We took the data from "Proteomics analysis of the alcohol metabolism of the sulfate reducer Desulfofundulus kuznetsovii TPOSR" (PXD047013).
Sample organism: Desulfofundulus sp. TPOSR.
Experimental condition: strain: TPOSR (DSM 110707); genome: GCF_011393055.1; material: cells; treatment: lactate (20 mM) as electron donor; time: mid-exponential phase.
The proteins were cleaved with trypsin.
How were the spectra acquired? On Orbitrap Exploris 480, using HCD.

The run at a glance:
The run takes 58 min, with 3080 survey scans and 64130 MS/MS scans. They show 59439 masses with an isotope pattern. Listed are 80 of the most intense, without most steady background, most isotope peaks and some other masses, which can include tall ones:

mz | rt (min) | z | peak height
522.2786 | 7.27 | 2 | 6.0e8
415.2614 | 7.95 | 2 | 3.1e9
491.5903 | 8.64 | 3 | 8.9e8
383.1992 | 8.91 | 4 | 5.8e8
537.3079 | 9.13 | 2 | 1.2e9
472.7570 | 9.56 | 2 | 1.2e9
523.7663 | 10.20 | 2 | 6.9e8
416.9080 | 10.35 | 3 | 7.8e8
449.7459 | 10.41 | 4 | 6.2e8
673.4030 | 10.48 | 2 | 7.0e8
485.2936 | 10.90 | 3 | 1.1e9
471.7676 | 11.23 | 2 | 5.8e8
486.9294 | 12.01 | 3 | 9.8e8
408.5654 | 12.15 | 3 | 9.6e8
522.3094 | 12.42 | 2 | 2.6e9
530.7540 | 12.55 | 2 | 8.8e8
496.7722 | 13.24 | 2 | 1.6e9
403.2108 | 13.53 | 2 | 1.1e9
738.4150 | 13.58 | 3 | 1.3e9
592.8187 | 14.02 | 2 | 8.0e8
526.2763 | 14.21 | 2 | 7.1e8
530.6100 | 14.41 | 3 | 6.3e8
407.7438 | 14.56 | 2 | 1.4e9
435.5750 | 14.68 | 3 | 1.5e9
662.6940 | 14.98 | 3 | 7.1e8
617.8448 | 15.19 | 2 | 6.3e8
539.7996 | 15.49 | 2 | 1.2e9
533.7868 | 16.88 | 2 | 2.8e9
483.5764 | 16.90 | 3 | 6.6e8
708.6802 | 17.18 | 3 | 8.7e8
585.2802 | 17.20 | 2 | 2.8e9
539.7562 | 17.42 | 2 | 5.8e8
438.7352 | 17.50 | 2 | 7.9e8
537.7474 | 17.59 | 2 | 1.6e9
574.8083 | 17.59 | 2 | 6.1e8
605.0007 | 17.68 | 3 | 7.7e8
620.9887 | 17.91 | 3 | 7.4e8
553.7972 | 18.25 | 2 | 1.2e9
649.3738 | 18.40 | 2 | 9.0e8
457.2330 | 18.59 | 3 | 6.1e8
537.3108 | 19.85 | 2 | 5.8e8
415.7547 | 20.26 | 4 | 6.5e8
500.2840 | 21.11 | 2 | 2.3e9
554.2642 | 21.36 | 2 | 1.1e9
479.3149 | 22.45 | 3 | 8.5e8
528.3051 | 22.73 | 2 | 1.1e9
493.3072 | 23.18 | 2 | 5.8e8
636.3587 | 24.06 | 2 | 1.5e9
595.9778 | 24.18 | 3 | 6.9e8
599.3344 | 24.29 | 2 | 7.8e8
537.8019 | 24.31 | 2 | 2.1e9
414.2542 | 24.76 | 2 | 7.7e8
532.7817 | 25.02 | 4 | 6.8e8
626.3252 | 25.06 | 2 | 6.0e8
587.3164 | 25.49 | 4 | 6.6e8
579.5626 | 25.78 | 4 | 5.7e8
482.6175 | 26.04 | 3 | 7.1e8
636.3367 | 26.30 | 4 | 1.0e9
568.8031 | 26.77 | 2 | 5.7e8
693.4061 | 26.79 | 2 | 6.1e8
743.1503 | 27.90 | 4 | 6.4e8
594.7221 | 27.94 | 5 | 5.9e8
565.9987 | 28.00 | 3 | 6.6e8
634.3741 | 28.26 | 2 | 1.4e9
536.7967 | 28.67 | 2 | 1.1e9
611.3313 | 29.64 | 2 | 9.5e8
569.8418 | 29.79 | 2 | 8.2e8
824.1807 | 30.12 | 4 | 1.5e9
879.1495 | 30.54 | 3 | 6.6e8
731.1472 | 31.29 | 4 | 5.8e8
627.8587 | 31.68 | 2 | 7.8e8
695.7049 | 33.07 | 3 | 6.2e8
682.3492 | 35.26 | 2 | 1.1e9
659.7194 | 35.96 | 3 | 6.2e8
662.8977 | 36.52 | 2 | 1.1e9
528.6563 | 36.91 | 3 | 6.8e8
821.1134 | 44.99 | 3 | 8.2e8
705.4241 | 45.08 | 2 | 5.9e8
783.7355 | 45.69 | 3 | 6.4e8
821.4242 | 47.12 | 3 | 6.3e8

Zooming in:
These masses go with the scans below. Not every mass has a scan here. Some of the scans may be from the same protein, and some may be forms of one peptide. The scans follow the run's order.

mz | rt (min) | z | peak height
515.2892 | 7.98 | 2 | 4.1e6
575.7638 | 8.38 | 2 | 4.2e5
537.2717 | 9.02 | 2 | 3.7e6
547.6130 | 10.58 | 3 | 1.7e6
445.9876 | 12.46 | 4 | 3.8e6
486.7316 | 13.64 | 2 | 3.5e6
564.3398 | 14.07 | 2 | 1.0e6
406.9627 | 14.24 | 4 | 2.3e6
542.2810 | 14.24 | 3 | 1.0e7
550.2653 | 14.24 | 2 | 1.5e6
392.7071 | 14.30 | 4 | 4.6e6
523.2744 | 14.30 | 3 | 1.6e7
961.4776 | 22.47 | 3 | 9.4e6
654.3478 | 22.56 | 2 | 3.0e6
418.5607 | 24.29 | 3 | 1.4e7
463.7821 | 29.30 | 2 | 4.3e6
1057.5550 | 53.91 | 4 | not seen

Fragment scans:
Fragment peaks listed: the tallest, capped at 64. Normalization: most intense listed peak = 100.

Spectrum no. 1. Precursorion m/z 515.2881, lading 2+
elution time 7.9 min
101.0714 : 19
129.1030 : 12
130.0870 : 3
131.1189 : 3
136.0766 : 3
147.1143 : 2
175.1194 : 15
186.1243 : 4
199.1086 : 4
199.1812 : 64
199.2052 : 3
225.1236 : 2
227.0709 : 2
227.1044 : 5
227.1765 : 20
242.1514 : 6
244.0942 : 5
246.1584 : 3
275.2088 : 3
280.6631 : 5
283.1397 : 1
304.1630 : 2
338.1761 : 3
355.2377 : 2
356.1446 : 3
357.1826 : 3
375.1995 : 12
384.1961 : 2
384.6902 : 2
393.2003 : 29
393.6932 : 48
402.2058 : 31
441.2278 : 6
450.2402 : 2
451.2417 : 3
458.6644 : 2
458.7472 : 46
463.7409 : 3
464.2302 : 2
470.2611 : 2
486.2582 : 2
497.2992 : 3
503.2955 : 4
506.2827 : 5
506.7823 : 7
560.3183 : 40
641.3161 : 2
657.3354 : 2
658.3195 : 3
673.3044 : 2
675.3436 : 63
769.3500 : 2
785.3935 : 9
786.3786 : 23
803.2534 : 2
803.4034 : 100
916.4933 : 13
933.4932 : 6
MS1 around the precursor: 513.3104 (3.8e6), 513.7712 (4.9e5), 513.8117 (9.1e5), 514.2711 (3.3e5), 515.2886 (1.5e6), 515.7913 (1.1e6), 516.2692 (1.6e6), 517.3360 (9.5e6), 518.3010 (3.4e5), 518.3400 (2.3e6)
Putative IDs:
- LLQDGKAER | 0.99
From: Cyclic nucleotide-binding domain-containing protein (SAMN02745219_00165, A0A1M6AJ54, Desulfofundulus thermosubterraneus)
Peak assignments:
175.12	y1+
304.16	y2+
375.20	y3+
503.30	y4+
560.32	y5+
280.66	y5++
675.34	y6+
338.18	y6++
803.40	y7+
402.21	y7++
916.49	y8+
458.75	y8++
227.18	b2+
355.24	b3+
470.26	b4+
657.34	y6-H2O+
658.32	y6-NH3+
785.39	y7-H2O+
786.38	y7-NH3+
393.20	y7-H2O++
393.69	y7-NH3++
450.24	y8-NH3++
199.18	a2+
506.28	precursor-H2O++
506.78	precursor-NH3++
186.12	int. GK
242.15	int. LQ
244.09	int. QD
101.07	immonium Q

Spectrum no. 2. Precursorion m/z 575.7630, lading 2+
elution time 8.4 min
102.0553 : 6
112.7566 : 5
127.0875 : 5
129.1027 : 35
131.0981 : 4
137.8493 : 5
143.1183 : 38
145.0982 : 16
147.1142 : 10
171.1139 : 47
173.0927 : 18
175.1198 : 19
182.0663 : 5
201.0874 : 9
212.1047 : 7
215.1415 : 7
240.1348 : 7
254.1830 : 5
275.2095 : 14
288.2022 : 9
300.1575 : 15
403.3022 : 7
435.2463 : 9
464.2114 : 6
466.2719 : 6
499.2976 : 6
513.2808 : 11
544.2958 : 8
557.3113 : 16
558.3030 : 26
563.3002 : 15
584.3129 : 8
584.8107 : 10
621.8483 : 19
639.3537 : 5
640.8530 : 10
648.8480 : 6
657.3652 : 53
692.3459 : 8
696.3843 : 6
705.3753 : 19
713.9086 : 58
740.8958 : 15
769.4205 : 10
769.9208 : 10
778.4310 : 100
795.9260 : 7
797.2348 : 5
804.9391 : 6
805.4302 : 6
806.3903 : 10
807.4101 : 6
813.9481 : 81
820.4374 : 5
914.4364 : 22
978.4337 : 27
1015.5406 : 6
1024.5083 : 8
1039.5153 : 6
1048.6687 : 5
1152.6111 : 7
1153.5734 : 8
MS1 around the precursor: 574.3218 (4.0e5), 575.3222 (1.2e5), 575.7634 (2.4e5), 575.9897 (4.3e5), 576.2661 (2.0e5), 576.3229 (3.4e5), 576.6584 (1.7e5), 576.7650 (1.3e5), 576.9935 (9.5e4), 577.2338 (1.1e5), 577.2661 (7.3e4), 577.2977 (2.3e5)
Putative IDs:
- ATGDNEQM(ox)IR | 0.90
From: ABC transporter permease (GFC01_14480, A0A6N7IV72, Desulfofundulus thermobenzoicus)
Peak assignments:
175.12	y1+
288.20	y2+
435.25	y3+
563.30	y4+
692.35	y5+
806.39	y6+
978.43	y8+
173.09	b2+
499.30	y4-CH4SO+
914.44	y8-CH4SO+
212.10	b3-H2O+
145.10	a2+
102.06	immonium E

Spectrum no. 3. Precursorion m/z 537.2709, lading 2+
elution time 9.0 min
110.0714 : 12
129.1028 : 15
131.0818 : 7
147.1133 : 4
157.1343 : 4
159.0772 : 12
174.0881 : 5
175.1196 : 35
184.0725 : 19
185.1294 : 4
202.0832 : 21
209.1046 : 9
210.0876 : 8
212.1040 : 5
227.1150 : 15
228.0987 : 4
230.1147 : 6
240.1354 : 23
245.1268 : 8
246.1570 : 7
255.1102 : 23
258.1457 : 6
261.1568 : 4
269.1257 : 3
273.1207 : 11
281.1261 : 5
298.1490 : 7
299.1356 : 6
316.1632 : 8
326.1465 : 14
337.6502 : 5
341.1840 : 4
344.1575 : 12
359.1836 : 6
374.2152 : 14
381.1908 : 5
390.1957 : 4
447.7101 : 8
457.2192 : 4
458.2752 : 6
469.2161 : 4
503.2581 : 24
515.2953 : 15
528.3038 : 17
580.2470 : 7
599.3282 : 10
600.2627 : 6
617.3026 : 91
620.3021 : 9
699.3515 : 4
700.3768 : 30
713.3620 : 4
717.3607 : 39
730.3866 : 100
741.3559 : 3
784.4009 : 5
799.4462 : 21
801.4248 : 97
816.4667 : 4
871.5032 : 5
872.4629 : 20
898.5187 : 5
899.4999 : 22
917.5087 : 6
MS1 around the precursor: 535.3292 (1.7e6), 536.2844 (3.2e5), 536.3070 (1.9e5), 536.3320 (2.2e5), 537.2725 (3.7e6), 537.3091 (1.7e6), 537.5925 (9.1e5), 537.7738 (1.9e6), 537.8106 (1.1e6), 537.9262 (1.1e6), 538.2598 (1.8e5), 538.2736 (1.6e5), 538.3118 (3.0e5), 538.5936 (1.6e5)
Putative IDs:
- GGSAALNEQAR | 0.99
From: Cyclic nucleotide-binding domain-containing protein (SAMN02745219_00165, A0A1M6AJ54, Desulfofundulus thermosubterraneus)
Peak assignments:
175.12	y1+
246.16	y2+
374.22	y3+
503.26	y4+
617.30	y5+
730.39	y6+
801.42	y7+
872.46	y8+
202.08	b3+
273.12	b4+
344.16	b5+
713.36	y6-NH3+
784.40	y7-NH3+
184.07	b3-H2O+
255.11	b4-H2O+
326.15	b5-H2O+
174.09	a3+
245.13	a4+
316.16	a5+
131.08	int. SA-CO
157.13	int. AL-CO
159.08	int. SA
185.13	int. AL
212.10	int. SAA-H2O
230.11	int. SAA
Likely interfering peptide: HAENQKADPPFDGGK (3+), giving y1+ 147.11, b2+ 209.10, y3+ 261.16, b5+ 580.25, y6+ 620.30, y7+ 717.36

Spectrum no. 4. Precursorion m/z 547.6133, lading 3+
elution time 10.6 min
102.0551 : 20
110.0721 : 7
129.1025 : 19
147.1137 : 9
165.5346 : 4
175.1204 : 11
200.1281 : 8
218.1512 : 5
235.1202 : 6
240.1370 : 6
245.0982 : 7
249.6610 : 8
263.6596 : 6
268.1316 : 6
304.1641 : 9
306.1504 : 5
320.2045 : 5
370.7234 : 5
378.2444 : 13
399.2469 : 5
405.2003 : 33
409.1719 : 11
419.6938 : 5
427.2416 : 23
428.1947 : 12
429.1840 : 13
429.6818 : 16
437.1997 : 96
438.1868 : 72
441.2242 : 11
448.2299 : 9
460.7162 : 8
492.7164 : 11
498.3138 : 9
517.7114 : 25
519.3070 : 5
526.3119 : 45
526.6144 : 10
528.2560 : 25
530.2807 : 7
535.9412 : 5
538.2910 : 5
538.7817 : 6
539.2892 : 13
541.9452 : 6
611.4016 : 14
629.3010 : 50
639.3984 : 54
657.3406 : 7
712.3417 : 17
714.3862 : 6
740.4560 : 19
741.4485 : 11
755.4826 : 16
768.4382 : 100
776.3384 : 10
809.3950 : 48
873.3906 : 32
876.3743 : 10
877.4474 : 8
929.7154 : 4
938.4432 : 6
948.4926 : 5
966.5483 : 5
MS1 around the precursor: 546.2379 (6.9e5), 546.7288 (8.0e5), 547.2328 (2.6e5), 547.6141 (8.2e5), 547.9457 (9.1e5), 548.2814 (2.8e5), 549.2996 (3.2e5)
Putative IDs:
- GRNVVLEPM(ox)TSHER | 0.99
From: RNA-binding protein KhpB (khpB, A0A1M6D2K9, Desulfofundulus thermosubterraneus)
Peak assignments:
175.12	y1+
304.16	y2+
441.22	y3+
528.26	y4+
629.30	y5+
776.34	y6+
873.39	y7+
437.20	y7++
657.34	y11++
427.24	b4+
526.31	b5+
263.66	b5++
639.40	b6+
320.20	b6++
768.44	b7+
306.15	y5-H2O++
712.34	y6-CH4SO+
809.40	y7-CH4SO+
405.20	y7-CH4SO++
428.19	y7-H2O++
938.44	y8-CH4SO+
492.72	y8-H2O++
399.25	a4+
498.31	a5+
611.40	a6+
541.95	precursor-NH3+++
245.10	int. PM(ox)
102.06	immonium E
110.07	immonium H

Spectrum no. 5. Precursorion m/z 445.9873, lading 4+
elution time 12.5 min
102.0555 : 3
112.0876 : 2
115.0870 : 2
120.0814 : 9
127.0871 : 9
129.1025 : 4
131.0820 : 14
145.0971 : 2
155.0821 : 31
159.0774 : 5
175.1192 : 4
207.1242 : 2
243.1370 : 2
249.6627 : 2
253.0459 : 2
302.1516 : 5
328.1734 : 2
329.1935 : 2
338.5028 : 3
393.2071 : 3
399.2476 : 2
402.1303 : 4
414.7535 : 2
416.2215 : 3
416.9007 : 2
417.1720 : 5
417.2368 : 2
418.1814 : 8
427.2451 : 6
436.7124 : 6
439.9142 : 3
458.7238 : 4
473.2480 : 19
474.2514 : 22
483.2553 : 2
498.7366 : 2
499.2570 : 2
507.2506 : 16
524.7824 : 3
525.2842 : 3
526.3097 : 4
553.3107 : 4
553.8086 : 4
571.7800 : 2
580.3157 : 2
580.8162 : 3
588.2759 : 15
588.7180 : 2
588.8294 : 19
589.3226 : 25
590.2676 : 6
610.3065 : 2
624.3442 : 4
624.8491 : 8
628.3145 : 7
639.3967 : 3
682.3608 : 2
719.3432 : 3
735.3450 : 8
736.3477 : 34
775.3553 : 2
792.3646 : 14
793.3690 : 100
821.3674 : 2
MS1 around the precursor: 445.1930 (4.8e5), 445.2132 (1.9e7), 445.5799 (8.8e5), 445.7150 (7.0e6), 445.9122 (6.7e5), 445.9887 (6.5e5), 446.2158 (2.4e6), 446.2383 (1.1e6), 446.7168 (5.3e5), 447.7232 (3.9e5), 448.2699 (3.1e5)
Relative to scan 4, this peptide measures about 140.10 Da heavier. Recurring here: scan 4's b4+, b5+, b6+ and y1+. Moved by the same mass, divided by the ion's charge: scan 4's y7++ to 507.25 (y8++ here).
Putative IDs:
- GRNVVLEPMTSHERR | 0.90
From: RNA-binding protein KhpB (khpB, A0A1M6D2K9, Desulfofundulus thermosubterraneus)
Peak assignments:
175.12	y1+
393.21	y6++
458.72	y7++
507.25	y8++
338.50	y8+++
571.78	y9++
628.31	y10++
328.17	b3+
427.25	b4+
526.31	b5+
639.40	b6+
498.74	y8-NH3++
399.25	a4+
102.06	immonium E
112.09	immonium R-NH3

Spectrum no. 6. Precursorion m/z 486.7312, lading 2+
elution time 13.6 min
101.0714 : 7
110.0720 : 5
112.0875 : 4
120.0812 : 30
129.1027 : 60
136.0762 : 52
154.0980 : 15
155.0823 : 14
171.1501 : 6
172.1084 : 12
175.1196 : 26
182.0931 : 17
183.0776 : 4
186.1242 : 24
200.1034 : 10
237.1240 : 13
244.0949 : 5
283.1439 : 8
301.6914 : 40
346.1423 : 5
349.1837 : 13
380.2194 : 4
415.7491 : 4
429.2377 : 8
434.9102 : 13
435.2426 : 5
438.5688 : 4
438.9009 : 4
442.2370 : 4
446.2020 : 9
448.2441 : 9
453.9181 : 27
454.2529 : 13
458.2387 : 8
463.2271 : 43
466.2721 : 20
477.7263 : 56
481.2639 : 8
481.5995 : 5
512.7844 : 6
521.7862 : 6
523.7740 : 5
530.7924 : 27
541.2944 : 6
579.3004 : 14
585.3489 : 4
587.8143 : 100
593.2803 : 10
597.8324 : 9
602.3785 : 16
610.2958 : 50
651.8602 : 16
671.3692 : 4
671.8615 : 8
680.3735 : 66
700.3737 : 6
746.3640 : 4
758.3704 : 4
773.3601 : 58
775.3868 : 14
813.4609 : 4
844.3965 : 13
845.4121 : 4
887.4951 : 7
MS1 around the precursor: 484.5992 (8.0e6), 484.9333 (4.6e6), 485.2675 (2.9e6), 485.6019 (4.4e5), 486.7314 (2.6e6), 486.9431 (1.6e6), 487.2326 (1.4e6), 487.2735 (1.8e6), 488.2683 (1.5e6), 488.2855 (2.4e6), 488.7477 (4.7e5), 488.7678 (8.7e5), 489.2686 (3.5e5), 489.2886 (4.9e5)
Putative IDs:
- QAYFNSSR | 0.99
From: Cyclic nucleotide-binding domain-containing protein (SAMN02745219_00165, A0A1M6AJ54, Desulfofundulus thermosubterraneus)
Peak assignments:
175.12	y1+
349.18	y3+
463.23	y4+
610.30	y5+
773.36	y6+
844.40	y7+
200.10	b2+
446.20	y4-NH3+
182.09	b2-H2O+
183.08	b2-NH3+
346.14	b3-NH3+
101.07	a1+
172.11	a2+
477.73	precursor-H2O++
112.09	immonium R-NH3
120.08	immonium F
136.08	immonium Y

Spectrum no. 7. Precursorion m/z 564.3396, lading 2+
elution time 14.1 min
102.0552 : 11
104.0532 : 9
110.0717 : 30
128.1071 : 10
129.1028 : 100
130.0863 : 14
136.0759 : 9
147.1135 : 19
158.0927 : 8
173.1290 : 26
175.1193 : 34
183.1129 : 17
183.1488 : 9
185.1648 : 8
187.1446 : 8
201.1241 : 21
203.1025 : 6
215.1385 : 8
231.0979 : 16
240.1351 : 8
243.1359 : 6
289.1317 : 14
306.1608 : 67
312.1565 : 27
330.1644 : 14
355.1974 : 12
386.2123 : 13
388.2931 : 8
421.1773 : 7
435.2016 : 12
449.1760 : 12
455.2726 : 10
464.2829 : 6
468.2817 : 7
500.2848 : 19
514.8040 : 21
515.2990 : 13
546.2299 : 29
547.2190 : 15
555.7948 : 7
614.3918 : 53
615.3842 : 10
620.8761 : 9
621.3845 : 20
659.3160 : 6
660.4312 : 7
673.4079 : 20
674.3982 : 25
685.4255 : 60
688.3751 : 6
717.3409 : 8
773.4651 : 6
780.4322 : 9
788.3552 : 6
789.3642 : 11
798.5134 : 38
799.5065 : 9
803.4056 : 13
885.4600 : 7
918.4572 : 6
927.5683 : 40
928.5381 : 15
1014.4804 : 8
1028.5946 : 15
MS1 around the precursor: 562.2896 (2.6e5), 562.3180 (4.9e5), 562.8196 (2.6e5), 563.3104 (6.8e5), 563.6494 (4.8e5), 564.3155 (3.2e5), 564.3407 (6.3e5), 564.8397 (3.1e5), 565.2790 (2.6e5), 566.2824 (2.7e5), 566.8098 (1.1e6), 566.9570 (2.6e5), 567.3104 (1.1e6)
Putative IDs:
- VTEIAPEKLK | 0.99
From: YkgJ family cysteine cluster protein (SAMN02745219_00242, A0A1M6AQW7, Desulfofundulus thermosubterraneus)
Peak assignments:
147.11	y1+
388.29	y3+
614.39	y5+
685.43	y6+
798.51	y7+
927.57	y8+
464.28	y8++
1028.59	y9+
514.80	y9++
201.12	b2+
330.16	b3+
129.10	y1-H2O+
130.09	y1-NH3+
455.27	y8-H2O++
183.11	b2-H2O+
312.16	b3-H2O+
173.13	a2+
355.20	int. PEK
468.28	int. PEKL
102.06	immonium E

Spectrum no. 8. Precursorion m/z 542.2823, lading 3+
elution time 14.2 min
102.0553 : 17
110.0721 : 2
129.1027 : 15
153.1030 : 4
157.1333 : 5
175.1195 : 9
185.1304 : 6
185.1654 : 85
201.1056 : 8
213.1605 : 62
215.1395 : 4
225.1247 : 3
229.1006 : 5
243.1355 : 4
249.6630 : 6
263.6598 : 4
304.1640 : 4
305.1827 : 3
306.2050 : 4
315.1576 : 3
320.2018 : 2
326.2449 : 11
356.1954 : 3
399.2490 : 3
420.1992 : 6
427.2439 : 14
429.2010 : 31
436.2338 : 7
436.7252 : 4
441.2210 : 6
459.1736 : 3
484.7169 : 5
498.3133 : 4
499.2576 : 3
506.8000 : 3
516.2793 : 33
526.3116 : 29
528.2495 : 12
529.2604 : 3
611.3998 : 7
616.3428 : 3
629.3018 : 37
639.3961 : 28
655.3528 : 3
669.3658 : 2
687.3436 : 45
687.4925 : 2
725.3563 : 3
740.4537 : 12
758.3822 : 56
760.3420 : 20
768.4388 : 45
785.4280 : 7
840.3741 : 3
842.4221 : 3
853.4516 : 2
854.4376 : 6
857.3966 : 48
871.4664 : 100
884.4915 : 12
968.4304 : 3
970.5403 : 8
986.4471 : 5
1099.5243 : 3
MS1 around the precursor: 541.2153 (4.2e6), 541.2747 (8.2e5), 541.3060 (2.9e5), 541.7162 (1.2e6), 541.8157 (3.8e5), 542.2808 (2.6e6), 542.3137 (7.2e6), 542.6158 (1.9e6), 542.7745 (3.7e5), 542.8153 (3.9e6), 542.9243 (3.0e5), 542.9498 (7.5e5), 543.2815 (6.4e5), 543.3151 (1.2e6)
Relative to scan 4, this peptide measures about 15.99 Da lighter. Shared peaks include scan 4's b6+, b6++, b7+, y1+, y2+, y3+, y4+ and y5+. Shifted by that mass, divided by the ion's charge: that scan's y6+ to 760.34, y7+ to 857.40, y7++ to 429.20.
Putative IDs:
- GRNVVLEPMTSHER | 0.99
From: RNA-binding protein KhpB (khpB, A0A1M6D2K9, Desulfofundulus thermosubterraneus)
Peak assignments:
175.12	y1+
304.16	y2+
441.22	y3+
528.25	y4+
629.30	y5+
315.16	y5++
760.34	y6+
857.40	y7+
429.20	y7++
986.45	y8+
1099.52	y9+
427.24	b4+
526.31	b5+
263.66	b5++
639.40	b6+
320.20	b6++
768.44	b7+
840.37	y7-NH3+
420.20	y7-H2O++
968.43	y8-H2O+
484.72	y8-H2O++
399.25	a4+
498.31	a5+
611.40	a6+
102.06	immonium E
110.07	immonium H
Likely interfering peptide: IVLAGNPNTGK (2+), giving b2+ 213.16, y3+ 305.18, b3+ 326.24, y5+ 516.28, y7+ 687.34, y8+ 758.38, y9+ 871.47, y10+ 970.54

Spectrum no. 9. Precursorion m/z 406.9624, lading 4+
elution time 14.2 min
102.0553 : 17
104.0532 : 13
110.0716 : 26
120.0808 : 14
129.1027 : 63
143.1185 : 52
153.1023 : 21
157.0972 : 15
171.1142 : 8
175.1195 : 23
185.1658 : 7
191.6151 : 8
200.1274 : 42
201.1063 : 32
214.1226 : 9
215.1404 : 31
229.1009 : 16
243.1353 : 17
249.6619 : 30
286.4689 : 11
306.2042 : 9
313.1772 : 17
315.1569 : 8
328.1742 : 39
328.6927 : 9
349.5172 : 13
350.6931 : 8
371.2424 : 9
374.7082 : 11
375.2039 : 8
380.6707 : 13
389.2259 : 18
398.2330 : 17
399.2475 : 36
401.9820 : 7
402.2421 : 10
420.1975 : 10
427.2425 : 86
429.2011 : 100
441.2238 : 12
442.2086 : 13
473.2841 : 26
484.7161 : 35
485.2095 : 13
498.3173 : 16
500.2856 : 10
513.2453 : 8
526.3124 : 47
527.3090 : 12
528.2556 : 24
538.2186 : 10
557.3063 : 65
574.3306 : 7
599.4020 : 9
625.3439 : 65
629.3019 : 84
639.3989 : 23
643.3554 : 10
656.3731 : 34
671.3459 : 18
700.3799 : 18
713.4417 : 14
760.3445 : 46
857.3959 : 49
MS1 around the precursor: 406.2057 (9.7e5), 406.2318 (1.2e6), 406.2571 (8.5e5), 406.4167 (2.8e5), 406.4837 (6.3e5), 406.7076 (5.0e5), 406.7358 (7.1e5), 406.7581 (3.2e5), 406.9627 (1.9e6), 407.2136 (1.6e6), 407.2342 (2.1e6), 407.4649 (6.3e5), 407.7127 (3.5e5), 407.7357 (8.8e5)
Same neutral mass as scan 8, at another charge and at about the same time. Recurring here: that scan's y1+, y3+, y4+, y5+, y5++, y6+, y7+ and y7++.
Putative IDs:
- GRNVVLEPMTSHER | 0.99
From: RNA-binding protein KhpB (khpB, A0A1M6D2K9, Desulfofundulus thermosubterraneus)
Peak assignments:
175.12	y1+
441.22	y3+
528.26	y4+
629.30	y5+
315.16	y5++
760.34	y6+
380.67	y6++
857.40	y7+
429.20	y7++
286.47	y7+++
328.17	b3+
427.24	b4+
214.12	b4++
526.31	b5+
639.40	b6+
420.20	y7-H2O++
484.72	y8-H2O++
485.21	y8-NH3++
399.25	a4+
498.32	a5+
201.11	int. PM-CO
215.14	int. LE-CO
229.10	int. PM
243.14	int. LE
102.06	immonium E
104.05	immonium M
110.07	immonium H

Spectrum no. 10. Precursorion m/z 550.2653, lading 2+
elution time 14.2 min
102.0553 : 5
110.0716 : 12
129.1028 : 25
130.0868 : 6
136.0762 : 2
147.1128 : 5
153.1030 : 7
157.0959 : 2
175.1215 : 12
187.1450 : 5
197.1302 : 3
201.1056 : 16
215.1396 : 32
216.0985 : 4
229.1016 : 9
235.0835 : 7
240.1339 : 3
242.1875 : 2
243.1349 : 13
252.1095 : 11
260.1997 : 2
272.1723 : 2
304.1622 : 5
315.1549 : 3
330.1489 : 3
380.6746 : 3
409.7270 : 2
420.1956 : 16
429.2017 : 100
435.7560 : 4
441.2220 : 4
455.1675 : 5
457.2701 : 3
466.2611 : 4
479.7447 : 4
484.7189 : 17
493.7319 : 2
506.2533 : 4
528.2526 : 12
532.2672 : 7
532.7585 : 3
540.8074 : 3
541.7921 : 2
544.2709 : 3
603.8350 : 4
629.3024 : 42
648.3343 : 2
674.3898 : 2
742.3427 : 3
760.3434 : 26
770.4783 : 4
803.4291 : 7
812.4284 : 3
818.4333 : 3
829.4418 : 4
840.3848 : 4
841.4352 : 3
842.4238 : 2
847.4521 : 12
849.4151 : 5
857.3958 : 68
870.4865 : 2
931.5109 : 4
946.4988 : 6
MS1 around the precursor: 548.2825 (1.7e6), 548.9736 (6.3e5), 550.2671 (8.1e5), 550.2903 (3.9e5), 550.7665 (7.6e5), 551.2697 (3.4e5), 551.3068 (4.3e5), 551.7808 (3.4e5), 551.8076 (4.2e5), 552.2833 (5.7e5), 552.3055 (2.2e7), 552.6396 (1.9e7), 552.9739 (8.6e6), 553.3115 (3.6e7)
Relative to scan 9, this peptide measures about 525.30 Da lighter. The two peak together, so the shorter may have broken off the longer in the ion source. Shared peaks include that scan's y3+, y4+, y5+, y5++, y6+, y6++, y7+ and y7++.
Putative IDs:
- LEPMTSHER | 0.99
From: RNA-binding protein KhpB (khpB, A0A1M6D2K9, Desulfofundulus thermosubterraneus)
Peak assignments:
175.12	y1+
304.16	y2+
441.22	y3+
528.25	y4+
629.30	y5+
315.15	y5++
760.34	y6+
380.67	y6++
857.40	y7+
429.20	y7++
243.13	b2+
420.20	y7-H2O++
484.72	y8-H2O++
215.14	a2+
201.11	int. PM-CO
229.10	int. PM
330.15	int. PMT
102.06	immonium E
110.07	immonium H

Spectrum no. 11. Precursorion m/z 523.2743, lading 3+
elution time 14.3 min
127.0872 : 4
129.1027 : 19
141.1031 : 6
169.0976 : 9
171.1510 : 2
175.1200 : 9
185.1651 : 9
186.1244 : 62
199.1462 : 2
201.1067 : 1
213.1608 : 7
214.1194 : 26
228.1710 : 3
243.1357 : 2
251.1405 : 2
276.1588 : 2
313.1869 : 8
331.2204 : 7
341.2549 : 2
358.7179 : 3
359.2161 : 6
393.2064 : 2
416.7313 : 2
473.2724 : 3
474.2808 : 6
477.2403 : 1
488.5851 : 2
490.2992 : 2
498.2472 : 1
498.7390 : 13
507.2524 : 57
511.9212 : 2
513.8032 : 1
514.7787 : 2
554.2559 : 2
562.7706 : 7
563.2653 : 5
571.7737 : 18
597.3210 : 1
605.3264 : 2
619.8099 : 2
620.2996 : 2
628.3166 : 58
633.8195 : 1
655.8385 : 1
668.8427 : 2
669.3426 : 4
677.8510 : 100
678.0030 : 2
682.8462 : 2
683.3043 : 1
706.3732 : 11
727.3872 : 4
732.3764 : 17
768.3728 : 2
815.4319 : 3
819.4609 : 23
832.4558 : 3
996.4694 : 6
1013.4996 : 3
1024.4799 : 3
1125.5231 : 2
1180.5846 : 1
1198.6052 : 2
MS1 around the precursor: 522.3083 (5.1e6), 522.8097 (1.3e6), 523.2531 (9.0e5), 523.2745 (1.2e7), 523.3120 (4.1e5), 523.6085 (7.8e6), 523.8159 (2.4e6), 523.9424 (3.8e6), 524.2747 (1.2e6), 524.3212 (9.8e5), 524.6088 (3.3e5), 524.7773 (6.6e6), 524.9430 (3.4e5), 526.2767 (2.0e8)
Compared with scan 5, the neutral mass is about 213.12 Da lighter. The peaks in common include that scan's y1+, y6++, y8++, y9++ and y10++. Shifted by that mass: that scan's b4+ to 214.12 (b2+ here), b5+ to 313.19 (b3+ here).
Putative IDs:
- NVVLEPMTSHERR | 0.99
From: RNA-binding protein KhpB (khpB, A0A1M6D2K9, Desulfofundulus thermosubterraneus)
Peak assignments:
175.12	y1+
331.22	y2+
597.32	y4+
393.21	y6++
1013.50	y8+
507.25	y8++
571.77	y9++
628.32	y10++
677.85	y11++
727.39	y12++
214.12	b2+
313.19	b3+
768.37	y6-NH3+
996.47	y8-NH3+
498.25	y8-H2O++
498.74	y8-NH3++
1125.52	y9-NH3+
562.77	y9-H2O++
563.27	y9-NH3++
619.81	y10-NH3++
668.84	y11-H2O++
669.34	y11-NH3++
186.12	a2+
171.15	int. VV-CO
185.17	int. VL-CO
199.15	int. VV
213.16	int. VL
243.14	int. LE
Likely interfering peptide: VKITDTTLR (2+), giving b2+ 228.17, b3+ 341.25, y4+ 490.30, y5+ 605.33, y6+ 706.37, y7+ 819.46

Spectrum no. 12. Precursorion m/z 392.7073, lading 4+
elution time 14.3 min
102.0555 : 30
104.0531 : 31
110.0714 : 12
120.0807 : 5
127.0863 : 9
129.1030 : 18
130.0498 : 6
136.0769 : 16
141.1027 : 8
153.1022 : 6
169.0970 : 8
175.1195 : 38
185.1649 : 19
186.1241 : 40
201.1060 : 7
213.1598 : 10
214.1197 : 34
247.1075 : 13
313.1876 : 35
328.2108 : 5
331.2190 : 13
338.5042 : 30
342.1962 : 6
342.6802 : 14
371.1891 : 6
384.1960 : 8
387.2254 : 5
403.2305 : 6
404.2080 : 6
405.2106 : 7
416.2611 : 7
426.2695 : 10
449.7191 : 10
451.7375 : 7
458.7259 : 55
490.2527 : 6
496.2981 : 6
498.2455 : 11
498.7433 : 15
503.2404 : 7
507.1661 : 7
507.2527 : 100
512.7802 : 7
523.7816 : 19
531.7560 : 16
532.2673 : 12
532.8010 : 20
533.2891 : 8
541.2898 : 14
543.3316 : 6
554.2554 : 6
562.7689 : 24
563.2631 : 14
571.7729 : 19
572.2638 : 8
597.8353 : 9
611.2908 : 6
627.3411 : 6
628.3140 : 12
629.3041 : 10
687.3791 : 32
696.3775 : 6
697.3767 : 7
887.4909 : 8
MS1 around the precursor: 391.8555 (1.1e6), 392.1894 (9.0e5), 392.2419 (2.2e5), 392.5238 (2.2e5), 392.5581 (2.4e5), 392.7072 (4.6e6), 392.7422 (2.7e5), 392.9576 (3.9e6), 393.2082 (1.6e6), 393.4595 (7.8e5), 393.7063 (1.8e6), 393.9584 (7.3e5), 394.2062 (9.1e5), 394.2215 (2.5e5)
Same neutral mass as scan 11, in a different charge state and at about the same time. The peaks in common include scan 11's b2+, b3+, y1+, y2+, y8++, y9++ and y10++.
Putative IDs:
- NVVLEPMTSHERR | 0.99
From: RNA-binding protein KhpB (khpB, A0A1M6D2K9, Desulfofundulus thermosubterraneus)
Peak assignments:
175.12	y1+
331.22	y2+
342.68	y5++
458.73	y7++
507.25	y8++
338.50	y8+++
571.77	y9++
628.31	y10++
214.12	b2+
313.19	b3+
426.27	b4+
384.20	y6-H2O++
449.72	y7-H2O++
498.25	y8-H2O++
498.74	y8-NH3++
562.77	y9-H2O++
563.26	y9-NH3++
186.12	a2+
185.16	int. VL-CO
213.16	int. VL
102.06	immonium E
104.05	immonium M
110.07	immonium H

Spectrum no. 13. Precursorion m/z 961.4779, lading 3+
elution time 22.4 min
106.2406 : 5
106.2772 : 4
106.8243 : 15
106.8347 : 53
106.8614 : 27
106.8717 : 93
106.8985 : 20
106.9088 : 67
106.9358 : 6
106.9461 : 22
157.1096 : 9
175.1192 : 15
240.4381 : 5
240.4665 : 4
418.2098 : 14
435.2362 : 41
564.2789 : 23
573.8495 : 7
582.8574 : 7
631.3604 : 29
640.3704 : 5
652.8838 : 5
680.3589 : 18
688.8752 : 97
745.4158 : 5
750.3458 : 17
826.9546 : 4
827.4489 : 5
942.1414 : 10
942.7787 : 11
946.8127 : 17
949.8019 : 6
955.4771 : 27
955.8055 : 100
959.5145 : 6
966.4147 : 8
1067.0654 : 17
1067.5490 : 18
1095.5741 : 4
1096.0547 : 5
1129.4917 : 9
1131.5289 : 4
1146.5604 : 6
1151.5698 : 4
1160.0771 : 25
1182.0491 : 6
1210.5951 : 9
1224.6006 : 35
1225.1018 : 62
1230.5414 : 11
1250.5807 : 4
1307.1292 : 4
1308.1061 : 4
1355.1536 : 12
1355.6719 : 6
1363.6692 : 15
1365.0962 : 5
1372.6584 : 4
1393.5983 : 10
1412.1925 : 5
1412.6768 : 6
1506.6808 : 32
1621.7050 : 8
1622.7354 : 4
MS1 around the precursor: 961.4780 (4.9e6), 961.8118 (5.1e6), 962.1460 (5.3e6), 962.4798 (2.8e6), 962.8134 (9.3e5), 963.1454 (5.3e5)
Putative IDs: unassigned

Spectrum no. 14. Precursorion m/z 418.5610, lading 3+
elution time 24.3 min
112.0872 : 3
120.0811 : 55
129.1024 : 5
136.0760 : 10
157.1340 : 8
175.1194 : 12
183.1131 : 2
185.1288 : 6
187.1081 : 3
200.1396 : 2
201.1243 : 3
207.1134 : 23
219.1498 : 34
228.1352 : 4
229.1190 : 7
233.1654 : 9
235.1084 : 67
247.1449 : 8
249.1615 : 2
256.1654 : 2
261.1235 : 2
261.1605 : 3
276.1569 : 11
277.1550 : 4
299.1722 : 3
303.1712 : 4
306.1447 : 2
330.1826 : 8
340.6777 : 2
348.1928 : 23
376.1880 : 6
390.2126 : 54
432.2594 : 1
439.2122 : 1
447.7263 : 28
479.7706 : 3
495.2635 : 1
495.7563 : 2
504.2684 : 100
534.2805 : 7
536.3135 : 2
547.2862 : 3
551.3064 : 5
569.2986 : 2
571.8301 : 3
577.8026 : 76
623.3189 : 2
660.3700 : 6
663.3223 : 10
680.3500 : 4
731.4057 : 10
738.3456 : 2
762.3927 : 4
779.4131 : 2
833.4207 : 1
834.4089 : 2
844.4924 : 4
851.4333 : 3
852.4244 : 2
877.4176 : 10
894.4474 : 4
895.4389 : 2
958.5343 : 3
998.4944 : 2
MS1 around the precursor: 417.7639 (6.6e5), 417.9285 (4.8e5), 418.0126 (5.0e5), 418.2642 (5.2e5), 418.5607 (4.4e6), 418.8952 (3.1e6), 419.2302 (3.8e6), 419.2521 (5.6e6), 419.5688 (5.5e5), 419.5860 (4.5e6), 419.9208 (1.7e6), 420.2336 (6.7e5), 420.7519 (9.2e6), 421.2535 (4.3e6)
Putative IDs:
- VFLDVEGYRR | 0.99
From: RNA-binding protein KhpB (khpB, A0A1M6D2K9, Desulfofundulus thermosubterraneus)
Peak assignments:
175.12	y1+
551.31	y4+
276.16	y4++
680.35	y5+
340.68	y5++
779.41	y6+
390.21	y6++
894.45	y7+
447.73	y7++
504.27	y8++
577.80	y9++
247.14	b2+
534.28	y4-NH3+
663.32	y5-NH3+
762.39	y6-NH3+
877.42	y7-NH3+
439.21	y7-NH3++
495.26	y8-H2O++
495.76	y8-NH3++
219.15	a2+
201.12	int. LD-CO
229.12	int. LD
233.17	int. FL-CO
261.16	int. FL
376.19	int. FLD
112.09	immonium R-NH3
120.08	immonium F
136.08	immonium Y

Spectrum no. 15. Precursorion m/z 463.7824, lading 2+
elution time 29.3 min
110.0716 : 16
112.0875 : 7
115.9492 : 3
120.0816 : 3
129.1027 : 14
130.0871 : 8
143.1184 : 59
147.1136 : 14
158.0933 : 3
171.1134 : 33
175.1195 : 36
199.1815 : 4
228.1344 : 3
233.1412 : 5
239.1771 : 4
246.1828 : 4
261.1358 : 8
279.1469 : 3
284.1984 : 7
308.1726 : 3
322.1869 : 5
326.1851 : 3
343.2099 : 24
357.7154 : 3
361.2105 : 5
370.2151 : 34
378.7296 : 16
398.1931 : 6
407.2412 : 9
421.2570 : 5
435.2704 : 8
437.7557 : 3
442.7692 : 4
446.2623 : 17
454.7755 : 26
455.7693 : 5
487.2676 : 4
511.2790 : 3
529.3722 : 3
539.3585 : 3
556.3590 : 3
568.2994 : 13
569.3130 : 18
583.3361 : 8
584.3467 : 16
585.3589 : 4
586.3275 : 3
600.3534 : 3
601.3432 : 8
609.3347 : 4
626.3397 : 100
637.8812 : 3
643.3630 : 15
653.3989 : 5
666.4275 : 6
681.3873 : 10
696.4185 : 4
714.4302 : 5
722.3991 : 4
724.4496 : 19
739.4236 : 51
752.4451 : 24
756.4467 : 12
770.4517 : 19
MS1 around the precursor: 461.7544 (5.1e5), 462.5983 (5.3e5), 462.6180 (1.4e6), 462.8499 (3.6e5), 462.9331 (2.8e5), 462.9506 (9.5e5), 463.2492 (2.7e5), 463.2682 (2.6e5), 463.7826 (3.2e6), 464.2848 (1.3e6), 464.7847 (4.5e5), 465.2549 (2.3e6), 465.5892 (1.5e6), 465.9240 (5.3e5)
Putative IDs:
- GLLGSRPAR | 0.98
From: RNA-binding protein KhpB (khpB, A0A1M6D2K9, Desulfofundulus thermosubterraneus)
Peak assignments:
175.12	y1+
343.21	y3+
643.36	y6+
322.19	y6++
756.45	y7+
378.73	y7++
435.27	y8++
171.11	b2+
284.20	b3+
584.35	b6+
752.45	b8+
158.09	y1-NH3+
326.19	y3-NH3+
569.31	y5-NH3+
626.34	y6-NH3+
739.42	y7-NH3+
370.22	y7-NH3++
143.12	a2+
556.36	a6+
724.45	a8+
454.78	precursor-H2O++
112.09	immonium R-NH3

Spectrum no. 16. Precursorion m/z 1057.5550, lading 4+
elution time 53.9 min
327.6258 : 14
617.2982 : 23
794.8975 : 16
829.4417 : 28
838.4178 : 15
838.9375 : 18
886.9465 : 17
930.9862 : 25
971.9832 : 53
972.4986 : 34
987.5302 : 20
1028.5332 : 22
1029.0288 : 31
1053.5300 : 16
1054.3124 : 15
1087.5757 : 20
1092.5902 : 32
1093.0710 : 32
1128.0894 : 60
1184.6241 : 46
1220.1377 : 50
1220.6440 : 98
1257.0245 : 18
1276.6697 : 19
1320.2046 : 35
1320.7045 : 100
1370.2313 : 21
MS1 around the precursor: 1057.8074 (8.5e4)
Putative IDs:
- MEGVEKTAKTVDEAVSLALAQLGISREEAEIEVLEEPSR | 0.90
From: RNA-binding protein KhpB (khpB, A0A1M6D2K9, Desulfofundulus thermosubterraneus)
Peak assignments:
617.30	y5+
829.44	y7+
886.95	y15++
971.98	y17++
1028.53	y18++
1128.09	y20++
1184.62	y21++
1220.14	y22++
1276.67	y23++
1320.20	y24++
794.90	b15++
838.42	b16++
1029.03	y18++ 13C
1220.64	y22++ 13C
1320.70	y24++ 13C

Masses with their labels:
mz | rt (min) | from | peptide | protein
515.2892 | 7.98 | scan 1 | LLQDGKAER | Cyclic nucleotide-binding domain-containing protein (A0A1M6AJ54)
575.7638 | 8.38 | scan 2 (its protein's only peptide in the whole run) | ATGDNEQM(ox)IR | ABC transporter permease (A0A6N7IV72) (rests on one peptide)
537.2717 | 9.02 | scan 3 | GGSAALNEQAR | Cyclic nucleotide-binding domain-containing protein (A0A1M6AJ54)
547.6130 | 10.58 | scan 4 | GRNVVLEPM(ox)TSHER | khpB
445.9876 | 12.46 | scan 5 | GRNVVLEPMTSHERR | khpB
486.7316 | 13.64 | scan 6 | QAYFNSSR | Cyclic nucleotide-binding domain-containing protein (A0A1M6AJ54)
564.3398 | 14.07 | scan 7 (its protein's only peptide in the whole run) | VTEIAPEKLK | YkgJ family cysteine cluster protein (A0A1M6AQW7) (rests on one peptide)
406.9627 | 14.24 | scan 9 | GRNVVLEPMTSHER | khpB
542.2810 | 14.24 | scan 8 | GRNVVLEPMTSHER | khpB
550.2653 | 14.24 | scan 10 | LEPMTSHER | khpB
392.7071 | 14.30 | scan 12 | NVVLEPMTSHERR | khpB
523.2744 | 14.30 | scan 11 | NVVLEPMTSHERR | khpB
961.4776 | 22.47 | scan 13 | no label | -
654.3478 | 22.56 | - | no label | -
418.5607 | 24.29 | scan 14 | VFLDVEGYRR | khpB
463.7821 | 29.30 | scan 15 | GLLGSRPAR | khpB
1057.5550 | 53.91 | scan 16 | MEGVEKTAKTVDEAVSLALAQLGISREEAEIEVLEEPSR | khpB

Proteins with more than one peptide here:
- Scans 1, 3 and 6: 3 peptides of Cyclic nucleotide-binding domain-containing protein (SAMN02745219_00165, A0A1M6AJ54, Desulfofundulus thermosubterraneus). These scans cover residues 200-208, 279-286 and 325-335 of its 363 residues.
- Scans 4, 5, 8, 9, 10, 11, 12, 14, 15 and 16: 7 peptides of RNA-binding protein KhpB (khpB, A0A1M6D2K9, Desulfofundulus thermosubterraneus). These scans cover residues 1-39, 43-51, 131-140 and 161-175 of its 206 residues.